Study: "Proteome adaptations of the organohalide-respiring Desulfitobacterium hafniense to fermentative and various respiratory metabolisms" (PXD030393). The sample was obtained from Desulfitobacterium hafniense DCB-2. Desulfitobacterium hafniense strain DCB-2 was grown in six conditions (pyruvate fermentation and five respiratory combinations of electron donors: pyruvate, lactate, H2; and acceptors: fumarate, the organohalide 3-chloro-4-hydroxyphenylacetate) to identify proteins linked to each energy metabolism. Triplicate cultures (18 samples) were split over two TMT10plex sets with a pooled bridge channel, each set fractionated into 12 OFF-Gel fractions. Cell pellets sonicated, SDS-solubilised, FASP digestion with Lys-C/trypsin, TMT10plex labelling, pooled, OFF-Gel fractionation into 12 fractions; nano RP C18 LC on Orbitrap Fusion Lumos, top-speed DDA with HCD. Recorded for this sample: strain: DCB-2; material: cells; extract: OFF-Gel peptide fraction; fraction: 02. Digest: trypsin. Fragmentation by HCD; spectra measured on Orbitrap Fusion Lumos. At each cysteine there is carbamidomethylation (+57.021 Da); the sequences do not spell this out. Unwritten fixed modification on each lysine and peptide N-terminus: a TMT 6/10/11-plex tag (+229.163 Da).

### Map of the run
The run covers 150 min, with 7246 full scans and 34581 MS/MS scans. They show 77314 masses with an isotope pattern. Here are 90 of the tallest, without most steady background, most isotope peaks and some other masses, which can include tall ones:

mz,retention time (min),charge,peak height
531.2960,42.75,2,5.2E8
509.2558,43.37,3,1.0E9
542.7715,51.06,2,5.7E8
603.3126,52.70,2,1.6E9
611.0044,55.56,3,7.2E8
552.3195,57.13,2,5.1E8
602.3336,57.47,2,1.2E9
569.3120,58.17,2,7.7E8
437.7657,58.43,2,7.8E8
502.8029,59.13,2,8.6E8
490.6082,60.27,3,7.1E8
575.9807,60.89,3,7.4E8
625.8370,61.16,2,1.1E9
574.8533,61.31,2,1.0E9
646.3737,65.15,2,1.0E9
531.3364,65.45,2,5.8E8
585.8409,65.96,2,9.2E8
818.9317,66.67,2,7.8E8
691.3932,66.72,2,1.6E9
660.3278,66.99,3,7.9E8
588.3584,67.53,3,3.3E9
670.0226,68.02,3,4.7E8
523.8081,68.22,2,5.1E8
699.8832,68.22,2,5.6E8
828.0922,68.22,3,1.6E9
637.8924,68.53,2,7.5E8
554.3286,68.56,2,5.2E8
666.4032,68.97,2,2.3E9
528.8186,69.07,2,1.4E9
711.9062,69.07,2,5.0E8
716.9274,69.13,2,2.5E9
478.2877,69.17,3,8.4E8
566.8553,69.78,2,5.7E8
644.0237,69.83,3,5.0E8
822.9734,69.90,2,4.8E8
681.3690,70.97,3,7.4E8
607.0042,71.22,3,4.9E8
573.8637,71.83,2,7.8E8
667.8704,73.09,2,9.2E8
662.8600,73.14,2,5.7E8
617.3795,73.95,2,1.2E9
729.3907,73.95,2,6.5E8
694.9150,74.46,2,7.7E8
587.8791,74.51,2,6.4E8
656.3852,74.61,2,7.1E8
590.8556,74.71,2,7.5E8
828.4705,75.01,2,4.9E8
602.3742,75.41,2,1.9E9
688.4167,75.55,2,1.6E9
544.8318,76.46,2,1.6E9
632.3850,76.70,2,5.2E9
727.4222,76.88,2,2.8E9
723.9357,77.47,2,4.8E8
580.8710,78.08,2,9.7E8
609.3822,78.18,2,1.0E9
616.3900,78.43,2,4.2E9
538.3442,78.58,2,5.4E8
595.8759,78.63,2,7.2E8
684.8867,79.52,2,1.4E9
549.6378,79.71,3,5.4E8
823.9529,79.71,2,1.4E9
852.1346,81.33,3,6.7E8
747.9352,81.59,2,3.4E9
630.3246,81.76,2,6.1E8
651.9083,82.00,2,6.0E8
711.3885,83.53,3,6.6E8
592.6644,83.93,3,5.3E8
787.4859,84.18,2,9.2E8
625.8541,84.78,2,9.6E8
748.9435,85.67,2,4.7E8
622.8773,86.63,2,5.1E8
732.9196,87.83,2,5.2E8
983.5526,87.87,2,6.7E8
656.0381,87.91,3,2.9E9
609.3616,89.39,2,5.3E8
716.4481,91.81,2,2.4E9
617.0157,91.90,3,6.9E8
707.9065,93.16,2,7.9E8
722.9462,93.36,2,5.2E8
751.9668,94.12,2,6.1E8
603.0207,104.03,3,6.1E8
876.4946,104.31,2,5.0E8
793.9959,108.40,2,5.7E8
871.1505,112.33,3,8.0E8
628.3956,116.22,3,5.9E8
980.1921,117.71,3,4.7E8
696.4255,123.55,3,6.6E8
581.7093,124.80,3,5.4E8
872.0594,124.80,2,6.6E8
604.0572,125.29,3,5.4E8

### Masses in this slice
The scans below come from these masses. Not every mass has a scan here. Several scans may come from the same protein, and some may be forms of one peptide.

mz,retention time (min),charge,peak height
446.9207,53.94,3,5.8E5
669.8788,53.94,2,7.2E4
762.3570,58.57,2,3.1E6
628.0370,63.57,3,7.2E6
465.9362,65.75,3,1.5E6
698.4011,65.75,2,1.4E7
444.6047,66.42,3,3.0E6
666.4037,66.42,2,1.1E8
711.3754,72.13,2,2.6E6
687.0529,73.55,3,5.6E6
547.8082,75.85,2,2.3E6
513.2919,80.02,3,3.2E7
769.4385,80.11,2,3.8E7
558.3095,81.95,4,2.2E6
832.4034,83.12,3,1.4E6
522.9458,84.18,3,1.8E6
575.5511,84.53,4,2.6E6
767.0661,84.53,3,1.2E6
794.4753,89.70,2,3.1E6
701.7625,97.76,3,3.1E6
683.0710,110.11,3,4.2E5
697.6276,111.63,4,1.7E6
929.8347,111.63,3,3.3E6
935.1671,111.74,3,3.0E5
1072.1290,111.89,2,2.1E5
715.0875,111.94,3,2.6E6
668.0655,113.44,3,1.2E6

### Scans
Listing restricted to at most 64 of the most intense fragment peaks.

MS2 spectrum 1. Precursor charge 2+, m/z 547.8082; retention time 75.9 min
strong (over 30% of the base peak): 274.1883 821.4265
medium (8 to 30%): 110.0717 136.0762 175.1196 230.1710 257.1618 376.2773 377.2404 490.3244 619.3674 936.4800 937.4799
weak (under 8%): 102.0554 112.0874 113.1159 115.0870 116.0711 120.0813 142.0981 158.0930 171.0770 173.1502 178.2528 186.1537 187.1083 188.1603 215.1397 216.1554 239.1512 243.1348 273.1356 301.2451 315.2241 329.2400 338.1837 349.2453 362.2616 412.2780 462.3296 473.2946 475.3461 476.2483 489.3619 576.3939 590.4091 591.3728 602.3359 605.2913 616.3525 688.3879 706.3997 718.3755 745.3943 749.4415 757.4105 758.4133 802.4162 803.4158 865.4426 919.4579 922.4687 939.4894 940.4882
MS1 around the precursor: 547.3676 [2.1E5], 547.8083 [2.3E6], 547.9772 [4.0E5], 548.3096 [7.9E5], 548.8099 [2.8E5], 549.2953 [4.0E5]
Fragment annotation:
| m/z | ion |
|---|---|
| 175.1196 | y1 +R |
| 274.1883 | y2 +V |
| 476.2483 | y4 +SD |
| 605.2913 | y5 +E |
| 718.3755 | y6 +L |
| 377.2404 | b1 +F |
| 490.3244 | b2 +L |
| 619.3674 | b3 +E |
| 706.3997 | b4 +S |
| 821.4265 | b5 +D |
| 158.0930 | y1-NH3 |
| 257.1618 | y2-NH3 |
| 688.3879 | b4-H2O |
| 803.4158 | b5-H2O |
| 349.2453 | a1 |
| 462.3296 | a2 |
| 591.3728 | a3 |
| 215.1397 | internal LE-CO |
| 243.1348 | internal LE |
| 102.0554 | immonium E |
| 112.0874 | immonium R-NH3 |
| 120.0813 | immonium F |
| 230.1710 | intact tag |
Matches:
1. FLESDVR (prob. 99%)
Source protein: DNA gyrase subunit A (gyrA, B8FXX1)

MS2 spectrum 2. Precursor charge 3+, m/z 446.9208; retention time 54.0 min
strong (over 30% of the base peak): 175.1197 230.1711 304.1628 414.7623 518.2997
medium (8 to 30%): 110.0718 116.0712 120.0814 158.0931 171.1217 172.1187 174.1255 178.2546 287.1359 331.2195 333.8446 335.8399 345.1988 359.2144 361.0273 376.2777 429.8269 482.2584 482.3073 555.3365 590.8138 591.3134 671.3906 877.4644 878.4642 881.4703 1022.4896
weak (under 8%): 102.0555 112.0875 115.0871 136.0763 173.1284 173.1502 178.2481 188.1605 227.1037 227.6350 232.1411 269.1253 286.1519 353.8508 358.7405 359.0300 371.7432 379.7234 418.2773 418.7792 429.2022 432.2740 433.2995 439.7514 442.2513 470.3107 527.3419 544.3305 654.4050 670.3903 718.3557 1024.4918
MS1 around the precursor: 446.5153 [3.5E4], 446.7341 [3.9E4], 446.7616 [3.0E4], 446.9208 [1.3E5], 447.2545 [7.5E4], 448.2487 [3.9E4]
Fragment annotation:
| m/z | ion |
|---|---|
| 175.1197 | y1 +R |
| 304.1628 | y2 +E |
| 359.2144 | b1 +E |
| 358.7405 | b2 2+ +K |
| 432.2740 | b3 2+ +F |
| 518.2997 | b5 2+ +GD |
| 158.0931 | y1-NH3 |
| 286.1519 | y2-H2O |
| 287.1359 | y2-NH3 |
| 482.2584 | y6-NH3 2+ |
| 331.2195 | a1 |
| 102.0555 | immonium E |
| 112.0875 | immonium R-NH3 |
| 120.0814 | immonium F |
| 230.1711 | intact tag |
Matches:
1. EKFGDER (prob. 95%)
Source protein: DNA gyrase subunit A (gyrA, B8FXX1)

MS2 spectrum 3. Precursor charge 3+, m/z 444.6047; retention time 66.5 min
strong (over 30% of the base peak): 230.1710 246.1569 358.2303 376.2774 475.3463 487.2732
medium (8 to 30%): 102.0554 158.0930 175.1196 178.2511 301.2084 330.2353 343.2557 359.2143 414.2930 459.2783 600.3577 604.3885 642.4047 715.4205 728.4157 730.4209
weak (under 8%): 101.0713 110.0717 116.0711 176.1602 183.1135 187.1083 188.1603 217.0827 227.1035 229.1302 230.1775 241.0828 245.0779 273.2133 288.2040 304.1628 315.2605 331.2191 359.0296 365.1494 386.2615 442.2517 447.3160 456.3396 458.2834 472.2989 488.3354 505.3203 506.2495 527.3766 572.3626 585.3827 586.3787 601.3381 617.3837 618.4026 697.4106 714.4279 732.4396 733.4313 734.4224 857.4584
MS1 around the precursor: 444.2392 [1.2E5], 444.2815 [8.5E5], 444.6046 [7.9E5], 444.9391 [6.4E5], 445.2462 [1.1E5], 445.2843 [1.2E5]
Fragment annotation:
| m/z | ion |
|---|---|
| 376.2774 | y1 +K |
| 475.3463 | y2 +V |
| 604.3885 | y3 +E |
| 358.2303 | b1 +Q |
| 487.2732 | b2 +E |
| 600.3577 | b3 +L |
| 728.4157 | b4 +Q |
| 857.4584 | b5 +E |
| 586.3787 | y3-H2O |
| 715.4205 | y4-NH3 |
| 330.2353 | a1 |
| 459.2783 | a2 |
| 572.3626 | a3 |
| 101.0713 | immonium Q |
| 102.0554 | immonium E |
| 230.1710 | intact tag |
Matches:
1. QELQEVK (prob. 90%)
Source protein: DNA gyrase subunit A (gyrA, B8FXX1)

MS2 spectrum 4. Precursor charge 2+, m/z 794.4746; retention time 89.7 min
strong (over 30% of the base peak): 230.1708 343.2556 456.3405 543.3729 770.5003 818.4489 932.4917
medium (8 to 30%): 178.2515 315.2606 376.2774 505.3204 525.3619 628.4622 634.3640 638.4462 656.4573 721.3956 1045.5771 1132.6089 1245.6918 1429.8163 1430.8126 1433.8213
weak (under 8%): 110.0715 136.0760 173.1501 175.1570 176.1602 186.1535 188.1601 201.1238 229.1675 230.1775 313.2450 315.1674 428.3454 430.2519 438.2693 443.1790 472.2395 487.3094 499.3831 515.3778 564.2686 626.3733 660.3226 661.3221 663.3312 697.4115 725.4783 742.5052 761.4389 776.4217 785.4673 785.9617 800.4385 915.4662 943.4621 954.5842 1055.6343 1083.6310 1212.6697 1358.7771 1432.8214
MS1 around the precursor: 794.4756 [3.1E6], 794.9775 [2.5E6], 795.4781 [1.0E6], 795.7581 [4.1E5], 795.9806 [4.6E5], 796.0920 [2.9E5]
Fragment annotation:
| m/z | ion |
|---|---|
| 376.2774 | y1 +K |
| 505.3204 | y2 +E |
| 634.3640 | y3 +E |
| 721.3956 | y4 +S |
| 818.4489 | y5 +P |
| 932.4917 | y6 +N |
| 1045.5771 | y7 +I |
| 1132.6089 | y8 +S |
| 1245.6918 | y9 +L |
| 343.2556 | b1 +L |
| 456.3405 | b2 +L |
| 543.3729 | b3 +S |
| 656.4573 | b4 +I |
| 770.5003 | b5 +N |
| 954.5842 | b7 +PS |
| 1083.6310 | b8 +E |
| 1212.6697 | b9 +E |
| 487.3094 | y2-H2O |
| 800.4385 | y5-H2O |
| 915.4662 | y6-NH3 |
| 525.3619 | b3-H2O |
| 638.4462 | b4-H2O |
| 315.2606 | a1 |
| 428.3454 | a2 |
| 515.3778 | a3 |
| 628.4622 | a4 |
| 742.5052 | a5 |
| 1055.6343 | a8 |
| 785.4673 | precursor-H2O 2+ |
| 785.9617 | precursor-NH3 2+ |
| 201.1238 | internal LS |
| 315.1674 | internal SIN |
| 443.1790 | internal PSEE |
| 230.1708 | intact tag |
Matches:
1. LLSINPSEEK (prob. 99%)
Source protein: DNA gyrase subunit A (gyrA, B8FXX1)

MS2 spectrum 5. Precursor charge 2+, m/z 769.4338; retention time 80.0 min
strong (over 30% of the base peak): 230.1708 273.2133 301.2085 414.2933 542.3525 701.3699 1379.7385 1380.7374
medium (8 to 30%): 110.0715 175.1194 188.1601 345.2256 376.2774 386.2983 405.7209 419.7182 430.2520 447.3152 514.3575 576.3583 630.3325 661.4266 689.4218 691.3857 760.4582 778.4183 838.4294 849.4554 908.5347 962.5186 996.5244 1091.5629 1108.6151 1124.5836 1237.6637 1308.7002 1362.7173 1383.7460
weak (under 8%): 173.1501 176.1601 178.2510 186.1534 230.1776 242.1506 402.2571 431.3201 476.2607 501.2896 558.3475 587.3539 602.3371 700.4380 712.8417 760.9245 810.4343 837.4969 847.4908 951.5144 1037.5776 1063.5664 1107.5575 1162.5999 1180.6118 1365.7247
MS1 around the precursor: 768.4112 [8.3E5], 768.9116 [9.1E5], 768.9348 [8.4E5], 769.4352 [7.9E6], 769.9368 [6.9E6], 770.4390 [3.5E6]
Fragment annotation:
| m/z | ion |
|---|---|
| 175.1194 | y1 +R |
| 345.2256 | y3 +GL |
| 587.3539 | y5 +LE |
| 700.4380 | y6 +I |
| 837.4969 | y7 +H |
| 908.5347 | y8 +A |
| 1037.5776 | y9 +E |
| 1108.6151 | y10 +A |
| 1237.6637 | y11 +E |
| 301.2085 | b1 +A |
| 430.2520 | b2 +E |
| 501.2896 | b3 +A |
| 630.3325 | b4 +E |
| 701.3699 | b5 +A |
| 838.4294 | b6 +H |
| 419.7182 | b6 2+ |
| 951.5144 | b7 +I |
| 476.2607 | b7 2+ |
| 273.2133 | a1 |
| 402.2571 | a2 |
| 602.3371 | a4 |
| 810.4343 | a6 |
| 760.9245 | precursor-NH3 2+ |
| 110.0715 | immonium H |
| 230.1708 | intact tag |
Matches:
1. AEAEAHILEGLR (prob. 99%)
Source protein: DNA gyrase subunit A (gyrA, B8FXX1)
Likely interfering peptide: ALQFASDEAK, 2+, precursor 769.44. Ions: y1 376.2774, b2 414.2933, y2 447.3152, b3 542.3525, y3 576.3583, b4 689.4218, y4 691.3857, b5 760.4582, y5 778.4183, b6 847.4908, y6 849.4554, b7 962.5186, y7 996.5244, b8 1091.5629, y8 1124.5836, b9 1162.5999

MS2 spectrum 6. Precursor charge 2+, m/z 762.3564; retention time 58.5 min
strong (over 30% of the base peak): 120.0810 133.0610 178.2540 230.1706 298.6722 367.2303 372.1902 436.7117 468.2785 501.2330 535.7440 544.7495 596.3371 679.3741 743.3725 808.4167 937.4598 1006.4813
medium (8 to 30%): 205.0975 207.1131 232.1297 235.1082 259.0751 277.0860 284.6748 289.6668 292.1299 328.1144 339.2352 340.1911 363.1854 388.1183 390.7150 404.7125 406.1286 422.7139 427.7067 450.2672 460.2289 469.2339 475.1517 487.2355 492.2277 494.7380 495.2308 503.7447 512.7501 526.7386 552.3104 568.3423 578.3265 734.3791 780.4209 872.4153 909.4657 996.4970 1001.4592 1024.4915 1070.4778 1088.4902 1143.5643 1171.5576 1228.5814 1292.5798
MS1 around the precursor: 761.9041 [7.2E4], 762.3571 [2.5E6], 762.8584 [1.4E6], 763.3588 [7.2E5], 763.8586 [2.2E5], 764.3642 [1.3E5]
Fragment annotation:
| m/z | ion |
|---|---|
| 133.0610 | y1 +N |
| 232.1297 | y2 +V |
| 367.2303 | b1 +H |
| 468.2785 | b2 +T |
| 596.3371 | b3 +Q |
| 743.3725 | b4 +M(+15.99) |
| 872.4153 | b5 +E |
| 436.7117 | b5 2+ |
| 1001.4592 | b6 +E |
| 501.2330 | b6 2+ |
| 1088.4902 | b7 +S |
| 544.7495 | b7 2+ |
| 1292.5798 | b9 +FG |
| 450.2672 | b2-H2O |
| 578.3265 | b3-H2O |
| 679.3741 | b4-CH4SO |
| 808.4167 | b5-CH4SO |
| 427.7067 | b5-H2O 2+ |
| 937.4598 | b6-CH4SO |
| 492.2277 | b6-H2O 2+ |
| 1024.4915 | b7-CH4SO |
| 1070.4778 | b7-H2O |
| 535.7440 | b7-H2O 2+ |
| 1171.5576 | b8-CH4SO |
| 1228.5814 | b9-CH4SO |
| 339.2352 | a1 |
| 568.3423 | a3 |
| 205.0975 | internal FG |
| 207.1131 | internal SF-CO |
| 235.1082 | internal SF |
| 259.0751 | internal M(+15.99)E-H2O |
| 277.0860 | internal M(+15.99)E |
| 292.1299 | internal SFG |
| 388.1183 | internal M(+15.99)EE-H2O |
| 406.1286 | internal M(+15.99)EE |
| 120.0810 | immonium F |
| 230.1706 | intact tag |
Matches:
1. HTQM(+15.99)EESFGVN (prob. 99%)
Source protein: DNA gyrase subunit A (gyrA, B8FXX1)

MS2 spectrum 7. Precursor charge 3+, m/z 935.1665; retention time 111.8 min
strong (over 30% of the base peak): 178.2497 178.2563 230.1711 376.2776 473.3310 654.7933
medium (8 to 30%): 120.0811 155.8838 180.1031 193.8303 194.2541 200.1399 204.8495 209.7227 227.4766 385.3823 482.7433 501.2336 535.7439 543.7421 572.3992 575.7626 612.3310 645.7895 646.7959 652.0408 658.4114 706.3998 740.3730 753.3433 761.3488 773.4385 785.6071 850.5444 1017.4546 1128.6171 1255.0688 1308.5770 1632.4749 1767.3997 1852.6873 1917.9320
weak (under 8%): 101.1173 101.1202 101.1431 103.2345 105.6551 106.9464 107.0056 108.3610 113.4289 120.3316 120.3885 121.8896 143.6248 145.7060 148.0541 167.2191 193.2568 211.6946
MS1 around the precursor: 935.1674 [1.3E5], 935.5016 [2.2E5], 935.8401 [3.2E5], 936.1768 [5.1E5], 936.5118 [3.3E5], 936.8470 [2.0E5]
Fragment annotation:
| m/z | ion |
|---|---|
| 376.2776 | y1 +K |
| 473.3310 | y2 +P |
| 658.4114 | y4 +GQ |
| 773.4385 | y5 +D |
| 612.3310 | b3 +H(+15.99)TQ |
| 1017.4546 | b6 +M(+15.99)EE |
| 1308.5770 | b9 +SFG |
| 654.7933 | b9 2+ |
| 761.3488 | b11 2+ +VN |
| 543.7421 | b7-H2O 2+ |
| 645.7895 | b9-H2O 2+ |
| 120.0811 | immonium F |
| 230.1711 | intact tag |
Matches:
1. H(+15.99)TQM(+15.99)EESFGVNILALVDGQPK (prob. 40%)
Source protein: DNA gyrase subunit A (gyrA, B8FXX1), if the peptide is right

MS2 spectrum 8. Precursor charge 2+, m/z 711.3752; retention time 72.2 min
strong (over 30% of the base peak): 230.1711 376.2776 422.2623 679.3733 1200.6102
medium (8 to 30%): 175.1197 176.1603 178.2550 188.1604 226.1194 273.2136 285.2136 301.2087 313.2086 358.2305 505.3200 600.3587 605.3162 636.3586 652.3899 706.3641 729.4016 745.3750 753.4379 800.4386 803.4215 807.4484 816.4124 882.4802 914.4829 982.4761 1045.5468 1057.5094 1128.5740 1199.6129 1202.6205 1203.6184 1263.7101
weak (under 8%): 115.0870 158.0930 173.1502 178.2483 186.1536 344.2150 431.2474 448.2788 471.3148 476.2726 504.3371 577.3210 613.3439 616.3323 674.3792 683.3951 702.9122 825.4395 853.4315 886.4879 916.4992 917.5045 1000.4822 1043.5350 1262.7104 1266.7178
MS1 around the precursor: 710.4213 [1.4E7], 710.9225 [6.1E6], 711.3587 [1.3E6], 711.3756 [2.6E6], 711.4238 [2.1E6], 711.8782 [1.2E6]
Fragment annotation:
| m/z | ion |
|---|---|
| 376.2776 | y1 +K |
| 505.3200 | y2 +E |
| 652.3899 | y3 +F |
| 753.4379 | y4 +T |
| 882.4802 | y5 +E |
| 1045.5468 | y6 +Y |
| 476.2726 | b2-CH4SO |
| 605.3162 | b3-CH4SO |
| 706.3641 | b4-CH4SO |
| 853.4315 | b5-CH4SO |
| 982.4761 | b6-CH4SO |
| 679.3733 | precursor-CH4SO 2+ |
| 230.1711 | intact tag |
Matches:
1. M(+15.99)YETFEK (prob. 90%)
Source protein: Transcriptional regulator, TetR family (Dhaf_2456, B8FU70)

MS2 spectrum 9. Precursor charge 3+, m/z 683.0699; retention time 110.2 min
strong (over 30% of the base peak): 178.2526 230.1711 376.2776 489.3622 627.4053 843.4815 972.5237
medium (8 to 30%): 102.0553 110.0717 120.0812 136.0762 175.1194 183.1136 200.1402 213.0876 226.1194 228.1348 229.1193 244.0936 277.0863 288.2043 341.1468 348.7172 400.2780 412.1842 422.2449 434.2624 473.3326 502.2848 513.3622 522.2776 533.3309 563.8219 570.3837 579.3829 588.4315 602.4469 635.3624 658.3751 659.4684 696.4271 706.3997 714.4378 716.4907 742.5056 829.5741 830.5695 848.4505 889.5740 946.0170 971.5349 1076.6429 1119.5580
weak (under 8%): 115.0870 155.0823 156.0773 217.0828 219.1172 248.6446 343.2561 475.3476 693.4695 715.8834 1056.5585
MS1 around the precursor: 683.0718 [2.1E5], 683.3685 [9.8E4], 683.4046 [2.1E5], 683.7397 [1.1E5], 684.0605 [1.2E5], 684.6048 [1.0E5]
Fragment annotation:
| m/z | ion |
|---|---|
| 376.2776 | y1 +K |
| 489.3622 | y2 +I |
| 602.4469 | y3 +I |
| 716.4907 | y4 +N |
| 829.5741 | y5 +L |
| 400.2780 | b2 +AV |
| 513.3622 | b3 +L |
| 627.4053 | b4 +N |
| 714.4378 | b5 +S |
| 843.4815 | b6 +E |
| 972.5237 | b7 +Q(+0.98) |
| 1119.5580 | b8 +M(+15.99) |
| 658.3751 | y9-H2O 2+ |
| 696.4271 | b5-H2O |
| 200.1402 | internal LN-CO |
| 217.0828 | internal SE |
| 228.1348 | internal LN |
| 277.0863 | internal Q(+0.98)M(+15.99) |
| 102.0553 | immonium E |
| 230.1711 | intact tag |
Matches:
1. AVLNSEQ(+0.98)M(+15.99)VLNIIK (prob. 99%)
Source protein: DNA gyrase subunit A (gyrA, B8FXX1)

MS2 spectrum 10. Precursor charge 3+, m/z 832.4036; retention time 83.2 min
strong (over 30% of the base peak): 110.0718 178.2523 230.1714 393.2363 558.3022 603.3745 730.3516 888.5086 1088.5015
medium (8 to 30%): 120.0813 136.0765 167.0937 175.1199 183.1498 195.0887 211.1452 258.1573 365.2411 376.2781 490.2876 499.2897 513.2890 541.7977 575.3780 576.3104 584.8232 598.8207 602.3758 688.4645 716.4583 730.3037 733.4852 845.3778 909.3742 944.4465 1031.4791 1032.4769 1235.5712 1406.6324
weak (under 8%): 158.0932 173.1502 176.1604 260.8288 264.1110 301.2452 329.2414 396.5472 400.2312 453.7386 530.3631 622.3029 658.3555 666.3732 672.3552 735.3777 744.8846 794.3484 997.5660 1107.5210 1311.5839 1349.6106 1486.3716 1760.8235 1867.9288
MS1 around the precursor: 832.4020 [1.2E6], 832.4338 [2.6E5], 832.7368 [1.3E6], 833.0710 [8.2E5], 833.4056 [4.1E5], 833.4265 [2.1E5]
Fragment annotation:
| m/z | ion |
|---|---|
| 175.1199 | y1 +R |
| 622.3029 | y6 |
| 794.3484 | y8 +GD |
| 909.3742 | y9 +D |
| 393.2363 | b1 +Y |
| 490.2876 | b2 +P |
| 603.3745 | b3 +L |
| 716.4583 | b4 +I |
| 888.5086 | b6 +DG |
| 513.2890 | b7 2+ +H |
| 541.7977 | b8 2+ +G |
| 598.8207 | b9 2+ +N |
| 672.3552 | b10 2+ +F |
| 158.0932 | y1-NH3 |
| 258.1573 | y2-CH4SO |
| 400.2312 | y4-CH4SO |
| 558.3022 | y6-CH4SO |
| 730.3516 | y8-CH4SO |
| 845.3778 | y9-CH4SO |
| 944.4465 | y10-CH4SO |
| 1031.4791 | y11-CH4SO |
| 1088.5015 | y12-CH4SO |
| 1235.5712 | y13-CH4SO |
| 1349.6106 | y14-CH4SO |
| 1406.6324 | y15-CH4SO |
| 735.3777 | b12-H2O 2+ |
| 365.2411 | a1 |
| 575.3780 | a3 |
| 688.4645 | a4 |
| 110.0718 | immonium H |
| 120.0813 | immonium F |
| 136.0765 | immonium Y |
| 230.1714 | intact tag |
| 1032.4769 | y11-CH4SO M+1 |
Matches:
1. YPLIDGHGNFGSVDGDSAAAM(+15.99)R (prob. 99%)
Source protein: DNA gyrase subunit A (gyrA, B8FXX1)

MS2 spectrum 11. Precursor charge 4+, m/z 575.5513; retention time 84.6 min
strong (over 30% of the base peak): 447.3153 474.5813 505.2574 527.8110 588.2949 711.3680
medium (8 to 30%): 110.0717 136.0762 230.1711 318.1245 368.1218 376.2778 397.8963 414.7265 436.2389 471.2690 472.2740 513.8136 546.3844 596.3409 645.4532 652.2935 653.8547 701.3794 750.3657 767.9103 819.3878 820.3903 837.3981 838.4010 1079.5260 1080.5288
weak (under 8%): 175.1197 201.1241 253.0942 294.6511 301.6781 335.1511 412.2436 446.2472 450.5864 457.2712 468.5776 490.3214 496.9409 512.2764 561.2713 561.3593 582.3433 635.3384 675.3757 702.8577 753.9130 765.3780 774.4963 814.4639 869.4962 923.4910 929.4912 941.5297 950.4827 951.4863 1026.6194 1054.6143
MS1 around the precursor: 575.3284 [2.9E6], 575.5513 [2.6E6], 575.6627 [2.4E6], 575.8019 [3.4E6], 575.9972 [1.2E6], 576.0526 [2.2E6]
Fragment annotation:
| m/z | ion |
|---|---|
| 175.1197 | y1 +R |
| 335.1511 | y2 +C |
| 505.2574 | y4 +GI |
| 652.2935 | y5 +M(+15.99) |
| 765.3780 | y6 +L |
| 446.2472 | b2 +TD |
| 301.6781 | b3 2+ +R |
| 414.7265 | b5 2+ +PE |
| 941.5297 | b6 +L |
| 471.2690 | b6 2+ |
| 1054.6143 | b7 +I |
| 527.8110 | b7 2+ |
| 596.3409 | b8 2+ +H |
| 397.8963 | b8 3+ |
| 653.8547 | b9 2+ +D |
| 436.2389 | b9 3+ |
| 711.3680 | b10 2+ +D |
| 474.5813 | b10 3+ |
| 767.9103 | b11 2+ +L |
| 512.2764 | b11 3+ |
| 318.1245 | y2-NH3 |
| 588.2949 | y5-CH4SO |
| 701.3794 | y6-CH4SO |
| 814.4639 | y7-CH4SO |
| 929.4912 | y8-CH4SO |
| 702.8577 | b10-NH3 2+ |
| 1026.6194 | a7 |
| 253.0942 | internal HD |
| 368.1218 | internal HDD |
| 110.0717 | immonium H |
| 230.1711 | intact tag |
Matches:
1. TDRPELIHDDLLM(+15.99)GICR (prob. 99%)
Source protein: GTPase HflX (hflX, B8FWD8)

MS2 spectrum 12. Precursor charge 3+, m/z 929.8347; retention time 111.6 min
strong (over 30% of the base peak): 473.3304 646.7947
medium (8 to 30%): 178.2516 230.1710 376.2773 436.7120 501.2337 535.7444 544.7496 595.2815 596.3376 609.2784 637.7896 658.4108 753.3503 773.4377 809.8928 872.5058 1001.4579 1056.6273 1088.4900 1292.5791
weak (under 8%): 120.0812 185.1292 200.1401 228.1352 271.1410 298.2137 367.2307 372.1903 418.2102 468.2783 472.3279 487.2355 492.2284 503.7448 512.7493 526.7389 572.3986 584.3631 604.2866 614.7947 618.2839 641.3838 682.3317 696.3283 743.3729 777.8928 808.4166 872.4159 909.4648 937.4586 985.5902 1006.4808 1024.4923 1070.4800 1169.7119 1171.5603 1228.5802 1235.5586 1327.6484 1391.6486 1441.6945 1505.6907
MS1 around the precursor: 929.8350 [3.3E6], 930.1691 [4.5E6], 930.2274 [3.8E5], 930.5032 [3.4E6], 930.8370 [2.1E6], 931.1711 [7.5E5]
Relative to scan 6, this peptide measures about 1263.78 Da heavier. Recurring here: that scan's b4, b5, b5 2+, b6, b6 2+, b7, b7 2+ and b9.
Fragment annotation:
| m/z | ion |
|---|---|
| 376.2773 | y1 +K |
| 473.3304 | y2 +P |
| 658.4108 | y4 +GQ |
| 773.4377 | y5 +D |
| 872.5058 | y6 +V |
| 985.5902 | y7 +L |
| 1056.6273 | y8 +A |
| 1169.7119 | y9 +L |
| 367.2307 | b1 +H |
| 468.2783 | b2 +T |
| 596.3376 | b3 +Q |
| 743.3729 | b4 +M(+15.99) |
| 372.1903 | b4 2+ |
| 872.4159 | b5 +E |
| 436.7120 | b5 2+ |
| 1001.4579 | b6 +E |
| 501.2337 | b6 2+ |
| 1088.4900 | b7 +S |
| 544.7496 | b7 2+ |
| 1235.5586 | b8 +F |
| 618.2839 | b8 2+ |
| 1292.5791 | b9 +G |
| 646.7947 | b9 2+ |
| 1391.6486 | b10 +V |
| 696.3283 | b10 2+ |
| 1505.6907 | b11 +N |
| 753.3503 | b11 2+ |
| 809.8928 | b12 2+ +I |
| 584.3631 | y3-NH3 |
| 641.3838 | y4-NH3 |
| 808.4166 | b5-CH4SO |
| 937.4586 | b6-CH4SO |
| 492.2284 | b6-H2O 2+ |
| 1024.4923 | b7-CH4SO |
| 1070.4800 | b7-H2O |
| 535.7444 | b7-H2O 2+ |
| 1171.5603 | b8-CH4SO |
| 609.2784 | b8-H2O 2+ |
| 1228.5802 | b9-CH4SO |
| 637.7896 | b9-H2O 2+ |
| 1327.6484 | b10-CH4SO |
| 1441.6945 | b11-CH4SO |
| 185.1292 | internal LA |
| 200.1401 | internal NI-CO |
| 228.1352 | internal NI |
| 271.1410 | internal GVN |
| 298.2137 | internal ILA |
| 418.2102 | internal FGVN |
| 120.0812 | immonium F |
| 230.1710 | intact tag |
Matches:
1. HTQM(+15.99)EESFGVNILALVDGQPK (prob. 99%)
Source protein: DNA gyrase subunit A (gyrA, B8FXX1)

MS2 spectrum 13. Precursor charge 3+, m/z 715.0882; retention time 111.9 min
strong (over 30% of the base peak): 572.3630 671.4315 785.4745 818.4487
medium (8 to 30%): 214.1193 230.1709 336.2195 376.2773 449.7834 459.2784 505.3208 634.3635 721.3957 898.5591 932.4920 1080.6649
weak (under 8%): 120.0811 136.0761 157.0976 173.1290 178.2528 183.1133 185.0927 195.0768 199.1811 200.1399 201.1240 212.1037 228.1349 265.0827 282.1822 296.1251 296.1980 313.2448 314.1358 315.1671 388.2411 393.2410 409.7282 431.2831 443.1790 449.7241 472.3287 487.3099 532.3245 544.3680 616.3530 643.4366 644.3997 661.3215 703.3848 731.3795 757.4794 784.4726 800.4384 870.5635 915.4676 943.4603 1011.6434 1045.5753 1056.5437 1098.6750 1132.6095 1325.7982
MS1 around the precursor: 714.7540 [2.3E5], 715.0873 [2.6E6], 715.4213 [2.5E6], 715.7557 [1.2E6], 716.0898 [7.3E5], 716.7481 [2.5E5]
Relative to scan 4, this peptide measures about 555.31 Da heavier. The peaks in common include that scan's y1, y2, y3, y4, y5, y6, y7 and y8. Moved by the same mass: scan 4's b1 to 898.5591 (b7 here), b2 to 1011.6434 (b8 here), b3 to 1098.6750 (b9 here), b5 to 1325.7982 (b11 here).
Fragment annotation:
| m/z | ion |
|---|---|
| 376.2773 | y1 +K |
| 505.3208 | y2 +E |
| 634.3635 | y3 +E |
| 721.3957 | y4 +S |
| 818.4487 | y5 +P |
| 409.7282 | y5 2+ |
| 932.4920 | y6 +N |
| 1045.5753 | y7 +I |
| 1132.6095 | y8 +S |
| 388.2411 | b2 +GT |
| 459.2784 | b3 +A |
| 572.3630 | b4 +L |
| 671.4315 | b5 +V |
| 785.4745 | b6 +N |
| 898.5591 | b7 +L |
| 1011.6434 | b8 +L |
| 1098.6750 | b9 +S |
| 1325.7982 | b11 +IN |
| 487.3099 | y2-H2O |
| 616.3530 | y3-H2O |
| 703.3848 | y4-H2O |
| 800.4384 | y5-H2O |
| 915.4676 | y6-NH3 |
| 1080.6649 | b9-H2O |
| 431.2831 | a3 |
| 544.3680 | a4 |
| 643.4366 | a5 |
| 757.4794 | a6 |
| 870.5635 | a7 |
| 157.0976 | internal PS-CO |
| 173.1290 | internal LS-CO |
| 183.1133 | internal LS-H2O |
| 185.0927 | internal PS |
| 200.1399 | internal NL-CO |
| 201.1240 | internal LS |
| 212.1037 | internal NP |
| 214.1193 | internal VN |
| 228.1349 | internal NL |
| 296.1251 | internal PSE-H2O |
| 314.1358 | internal PSE |
| 315.1671 | internal SIN |
| 443.1790 | internal PSEE |
| 230.1709 | intact tag |
Matches:
1. GTALVNLLSINPSEEK (prob. 99%)
Source protein: DNA gyrase subunit A (gyrA, B8FXX1)

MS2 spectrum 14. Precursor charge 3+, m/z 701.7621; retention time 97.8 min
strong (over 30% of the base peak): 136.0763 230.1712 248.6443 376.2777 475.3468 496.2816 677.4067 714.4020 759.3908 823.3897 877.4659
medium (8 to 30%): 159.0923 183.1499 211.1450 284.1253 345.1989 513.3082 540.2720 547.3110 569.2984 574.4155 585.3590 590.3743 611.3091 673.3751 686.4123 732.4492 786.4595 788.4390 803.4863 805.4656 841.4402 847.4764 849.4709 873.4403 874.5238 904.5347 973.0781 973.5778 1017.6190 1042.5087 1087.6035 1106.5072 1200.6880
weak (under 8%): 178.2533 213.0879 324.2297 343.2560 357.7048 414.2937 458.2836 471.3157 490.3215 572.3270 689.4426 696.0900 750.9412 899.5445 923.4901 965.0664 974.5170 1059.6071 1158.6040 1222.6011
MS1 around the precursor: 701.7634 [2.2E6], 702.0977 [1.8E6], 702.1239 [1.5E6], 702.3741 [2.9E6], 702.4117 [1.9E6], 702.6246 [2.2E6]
Fragment annotation:
| m/z | ion |
|---|---|
| 376.2777 | y1 +K |
| 490.3215 | y2 +N |
| 732.4492 | y4 +EI |
| 847.4764 | y5 +D |
| 345.1989 | b1 +D |
| 458.2836 | b2 +L |
| 572.3270 | b3 +N |
| 673.3751 | b4 +T |
| 786.4595 | b5 +I |
| 899.5445 | b6 +I |
| 750.9412 | b9 2+ +KDE |
| 696.0900 | precursor-NH3 3+ |
| 230.1712 | intact tag |
Matches:
1. DLNTIIKDEINK (prob. 99%)
Source protein: Transcriptional regulator, TetR family (Dhaf_2456, B8FU70)

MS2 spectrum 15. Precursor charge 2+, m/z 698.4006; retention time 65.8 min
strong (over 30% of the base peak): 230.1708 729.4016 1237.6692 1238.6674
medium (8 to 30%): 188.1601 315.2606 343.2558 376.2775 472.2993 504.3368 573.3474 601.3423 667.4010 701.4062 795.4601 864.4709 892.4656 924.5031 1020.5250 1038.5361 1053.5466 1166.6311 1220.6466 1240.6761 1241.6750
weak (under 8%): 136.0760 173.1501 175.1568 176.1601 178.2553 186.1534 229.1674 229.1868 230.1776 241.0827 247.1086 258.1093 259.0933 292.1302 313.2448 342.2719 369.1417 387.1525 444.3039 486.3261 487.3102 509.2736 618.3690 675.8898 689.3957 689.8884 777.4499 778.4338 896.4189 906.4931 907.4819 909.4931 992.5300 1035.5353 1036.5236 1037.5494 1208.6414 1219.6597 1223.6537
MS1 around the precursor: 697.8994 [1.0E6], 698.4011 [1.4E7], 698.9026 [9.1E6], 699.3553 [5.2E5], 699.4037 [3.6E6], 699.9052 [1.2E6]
Fragment annotation:
| m/z | ion |
|---|---|
| 376.2775 | y1 +K |
| 504.3368 | y2 +Q |
| 667.4010 | y3 +Y |
| 795.4601 | y4 +Q |
| 924.5031 | y5 +E |
| 1053.5466 | y6 +E |
| 343.2558 | b1 +I |
| 472.2993 | b2 +E |
| 601.3423 | b3 +E |
| 729.4016 | b4 +Q |
| 892.4656 | b5 +Y |
| 1020.5250 | b6 +Q |
| 486.3261 | y2-H2O |
| 487.3102 | y2-NH3 |
| 777.4499 | y4-H2O |
| 778.4338 | y4-NH3 |
| 906.4931 | y5-H2O |
| 907.4819 | y5-NH3 |
| 1035.5353 | y6-H2O |
| 1036.5236 | y6-NH3 |
| 315.2606 | a1 |
| 444.3039 | a2 |
| 573.3474 | a3 |
| 701.4062 | a4 |
| 864.4709 | a5 |
| 992.5300 | a6 |
| 689.3957 | precursor-H2O 2+ |
| 689.8884 | precursor-NH3 2+ |
| 241.0827 | internal EE-H2O |
| 258.1093 | internal EQ |
| 259.0933 | internal EE |
| 292.1302 | internal QY |
| 369.1417 | internal EEQ-H2O |
| 387.1525 | internal EEQ |
| 136.0760 | immonium Y |
| 230.1708 | intact tag |
Matches:
1. IEEQYQK (prob. 99%)
Source protein: DNA gyrase subunit A (gyrA, B8FXX1)

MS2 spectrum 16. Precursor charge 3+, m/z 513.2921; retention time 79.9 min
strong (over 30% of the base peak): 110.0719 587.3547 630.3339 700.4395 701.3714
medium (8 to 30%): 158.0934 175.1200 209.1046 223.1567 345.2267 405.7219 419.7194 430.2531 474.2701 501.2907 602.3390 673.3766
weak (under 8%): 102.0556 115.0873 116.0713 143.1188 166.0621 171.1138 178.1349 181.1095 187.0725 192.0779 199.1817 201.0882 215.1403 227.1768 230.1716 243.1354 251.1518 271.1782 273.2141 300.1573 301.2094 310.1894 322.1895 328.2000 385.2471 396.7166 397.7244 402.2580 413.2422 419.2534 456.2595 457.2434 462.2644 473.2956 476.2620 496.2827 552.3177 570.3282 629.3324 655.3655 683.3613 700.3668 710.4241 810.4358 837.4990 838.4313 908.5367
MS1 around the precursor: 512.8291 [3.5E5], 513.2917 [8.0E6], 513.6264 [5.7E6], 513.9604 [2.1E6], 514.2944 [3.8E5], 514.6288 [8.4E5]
Same neutral mass as scan 5, at another charge and at about the same time. The peaks in common include that scan's b6 2+, b7 2+, y1, y3, y5, y6, y7 and y8.
Fragment annotation:
| m/z | ion |
|---|---|
| 175.1200 | y1 +R |
| 345.2267 | y3 +GL |
| 474.2701 | y4 +E |
| 587.3547 | y5 +L |
| 700.4395 | y6 +I |
| 837.4990 | y7 +H |
| 419.2534 | y7 2+ |
| 908.5367 | y8 +A |
| 301.2094 | b1 +A |
| 430.2531 | b2 +E |
| 501.2907 | b3 +A |
| 630.3339 | b4 +E |
| 701.3714 | b5 +A |
| 838.4313 | b6 +H |
| 419.7194 | b6 2+ |
| 476.2620 | b7 2+ +I |
| 158.0934 | y1-NH3 |
| 271.1782 | y2-NH3 |
| 328.2000 | y3-NH3 |
| 456.2595 | y4-H2O |
| 457.2434 | y4-NH3 |
| 570.3282 | y5-NH3 |
| 683.3613 | b5-H2O |
| 673.3766 | b11-H2O 2+ |
| 273.2141 | a1 |
| 402.2580 | a2 |
| 473.2956 | a3 |
| 602.3390 | a4 |
| 810.4358 | a6 |
| 143.1188 | internal GL-CO |
| 171.1138 | internal GL |
| 181.1095 | internal AH-CO |
| 187.0725 | internal EG |
| 199.1817 | internal IL-CO |
| 201.0882 | internal EA |
| 209.1046 | internal AH |
| 215.1403 | internal LE-CO |
| 223.1567 | internal HI-CO |
| 227.1768 | internal IL |
| 243.1354 | internal LE |
| 251.1518 | internal HI |
| 300.1573 | internal LEG |
| 322.1895 | internal AHI |
| 413.2422 | internal ILEG |
| 102.0556 | immonium E |
| 110.0719 | immonium H |
| 230.1716 | intact tag |
Matches:
1. AEAEAHILEGLR (prob. 99%)
Source protein: DNA gyrase subunit A (gyrA, B8FXX1)

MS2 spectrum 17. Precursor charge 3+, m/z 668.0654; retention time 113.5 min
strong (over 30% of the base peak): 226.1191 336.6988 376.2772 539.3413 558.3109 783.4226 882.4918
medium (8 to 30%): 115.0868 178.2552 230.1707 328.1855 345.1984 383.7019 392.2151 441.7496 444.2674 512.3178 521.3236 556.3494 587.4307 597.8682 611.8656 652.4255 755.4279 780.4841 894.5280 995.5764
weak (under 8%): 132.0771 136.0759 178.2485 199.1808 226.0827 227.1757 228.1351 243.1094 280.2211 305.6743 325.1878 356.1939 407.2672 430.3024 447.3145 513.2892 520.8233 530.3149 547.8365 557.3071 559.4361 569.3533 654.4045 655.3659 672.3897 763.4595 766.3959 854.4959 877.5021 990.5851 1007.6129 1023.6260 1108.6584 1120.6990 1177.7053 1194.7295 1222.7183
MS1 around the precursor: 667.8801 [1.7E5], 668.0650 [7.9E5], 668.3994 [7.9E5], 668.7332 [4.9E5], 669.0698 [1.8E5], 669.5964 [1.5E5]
Fragment annotation:
| m/z | ion |
|---|---|
| 376.2772 | y1 +K |
| 539.3413 | y2 +Y |
| 652.4255 | y3 +L |
| 780.4841 | y4 +Q |
| 894.5280 | y5 +N |
| 1007.6129 | y6 +L |
| 1120.6990 | y7 +L |
| 345.1984 | b1 +D |
| 444.2674 | b2 +V |
| 558.3109 | b3 +N |
| 655.3659 | b4 +P |
| 783.4226 | b5 +Q |
| 882.4918 | b6 +V |
| 995.5764 | b7 +L |
| 1108.6584 | b8 +L |
| 763.4595 | y4-NH3 |
| 877.5021 | y5-NH3 |
| 990.5851 | y6-NH3 |
| 766.3959 | b5-NH3 |
| 530.3149 | a3 |
| 755.4279 | a5 |
| 854.4959 | a6 |
| 199.1808 | internal LL-CO |
| 226.1191 | internal PQ |
| 227.1757 | internal LL |
| 228.1351 | internal QV |
| 243.1094 | internal NQ |
| 325.1878 | internal PQV |
| 356.1939 | internal LNQ |
| 136.0759 | immonium Y |
| 230.1707 | intact tag |
Matches:
1. DVNPQVLLNQLYK (prob. 99%)
Source protein: DNA gyrase subunit A (gyrA, B8FXX1)

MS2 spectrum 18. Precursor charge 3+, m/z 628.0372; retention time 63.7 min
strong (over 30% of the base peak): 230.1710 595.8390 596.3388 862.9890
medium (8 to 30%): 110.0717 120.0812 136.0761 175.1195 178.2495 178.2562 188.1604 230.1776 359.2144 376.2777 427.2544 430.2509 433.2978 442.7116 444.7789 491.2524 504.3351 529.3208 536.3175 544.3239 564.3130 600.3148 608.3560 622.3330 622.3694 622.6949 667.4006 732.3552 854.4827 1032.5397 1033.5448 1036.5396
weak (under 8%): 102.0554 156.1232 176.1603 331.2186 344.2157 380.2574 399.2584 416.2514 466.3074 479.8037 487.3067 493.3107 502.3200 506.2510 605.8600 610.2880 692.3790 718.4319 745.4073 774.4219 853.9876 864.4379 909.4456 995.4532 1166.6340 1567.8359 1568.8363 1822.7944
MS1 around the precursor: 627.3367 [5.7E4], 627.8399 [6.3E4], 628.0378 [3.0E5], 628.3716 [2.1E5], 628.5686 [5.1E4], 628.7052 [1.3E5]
Compared with scan 15, the neutral mass is about 486.30 Da heavier. Shared peaks include that scan's y1, y2 and y3.
Fragment annotation:
| m/z | ion |
|---|---|
| 376.2777 | y1 +K |
| 504.3351 | y2 +Q |
| 667.4006 | y3 +Y |
| 1166.6340 | y7 |
| 359.2144 | b1 +E |
| 479.8037 | b4 2+ +KIE |
| 544.3239 | b5 2+ +E |
| 608.3560 | b6 2+ +Q |
| 487.3067 | y2-NH3 |
| 745.4073 | b8-NH3 2+ |
| 331.2186 | a1 |
| 102.0554 | immonium E |
| 136.0761 | immonium Y |
| 230.1710 | intact tag |
Matches:
1. EKIEEQYQK (prob. 99%)
Source protein: DNA gyrase subunit A (gyrA, B8FXX1)

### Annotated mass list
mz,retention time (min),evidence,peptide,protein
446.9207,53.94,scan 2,EKFGDER,gyrA
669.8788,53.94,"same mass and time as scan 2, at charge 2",EKFGDER,gyrA
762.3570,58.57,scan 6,HTQM(+15.99)EESFGVN,gyrA
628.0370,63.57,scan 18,EKIEEQYQK,gyrA
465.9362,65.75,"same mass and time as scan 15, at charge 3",IEEQYQK,gyrA
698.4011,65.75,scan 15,IEEQYQK,gyrA
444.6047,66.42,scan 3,QELQEVK,gyrA
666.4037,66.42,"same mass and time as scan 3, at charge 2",QELQEVK,gyrA
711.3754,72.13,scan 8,M(+15.99)YETFEK,"Transcriptional regulator, TetR family (B8FU70)"
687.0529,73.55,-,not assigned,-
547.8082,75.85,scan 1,FLESDVR,gyrA
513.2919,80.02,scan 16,AEAEAHILEGLR,gyrA
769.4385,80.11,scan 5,AEAEAHILEGLR,gyrA
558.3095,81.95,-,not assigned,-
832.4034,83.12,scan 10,YPLIDGHGNFGSVDGDSAAAM(+15.99)R,gyrA
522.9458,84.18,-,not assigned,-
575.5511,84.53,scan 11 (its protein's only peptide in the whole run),TDRPELIHDDLLM(+15.99)GICR,hflX (rests on one peptide)
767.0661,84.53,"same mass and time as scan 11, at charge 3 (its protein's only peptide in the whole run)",TDRPELIHDDLLM(+15.99)GICR,hflX (rests on one peptide)
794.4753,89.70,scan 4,LLSINPSEEK,gyrA
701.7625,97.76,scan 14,DLNTIIKDEINK,"Transcriptional regulator, TetR family (B8FU70)"
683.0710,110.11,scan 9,AVLNSEQ(+0.98)M(+15.99)VLNIIK,gyrA
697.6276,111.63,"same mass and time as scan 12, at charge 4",HTQM(+15.99)EESFGVNILALVDGQPK,gyrA
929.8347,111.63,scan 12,HTQM(+15.99)EESFGVNILALVDGQPK,gyrA
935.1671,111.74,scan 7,H(+15.99)TQM(+15.99)EESFGVNILALVDGQPK (only a guess),"gyrA, if the peptide is right"
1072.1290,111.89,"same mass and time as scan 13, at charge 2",GTALVNLLSINPSEEK,gyrA
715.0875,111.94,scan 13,GTALVNLLSINPSEEK,gyrA
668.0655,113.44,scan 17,DVNPQVLLNQLYK,gyrA

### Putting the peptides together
- Scans 1, 2, 3, 4, 5, 6, 9, 10, 12, 13, 15, 16, 17 and 18: 13 peptides of DNA gyrase subunit A (gyrA, B8FXX1). These scans cover residues 102-123, 312-345, 375-386, 440-448, 458-485, 584-599 and 675-681 of its 828 residues. Scan 7 may belong here too.
- Scans 8 and 14: 2 peptides of Transcriptional regulator, TetR family (Dhaf_2456, B8FU70). These scans cover residues 1-7 and 177-188 of its 211 residues.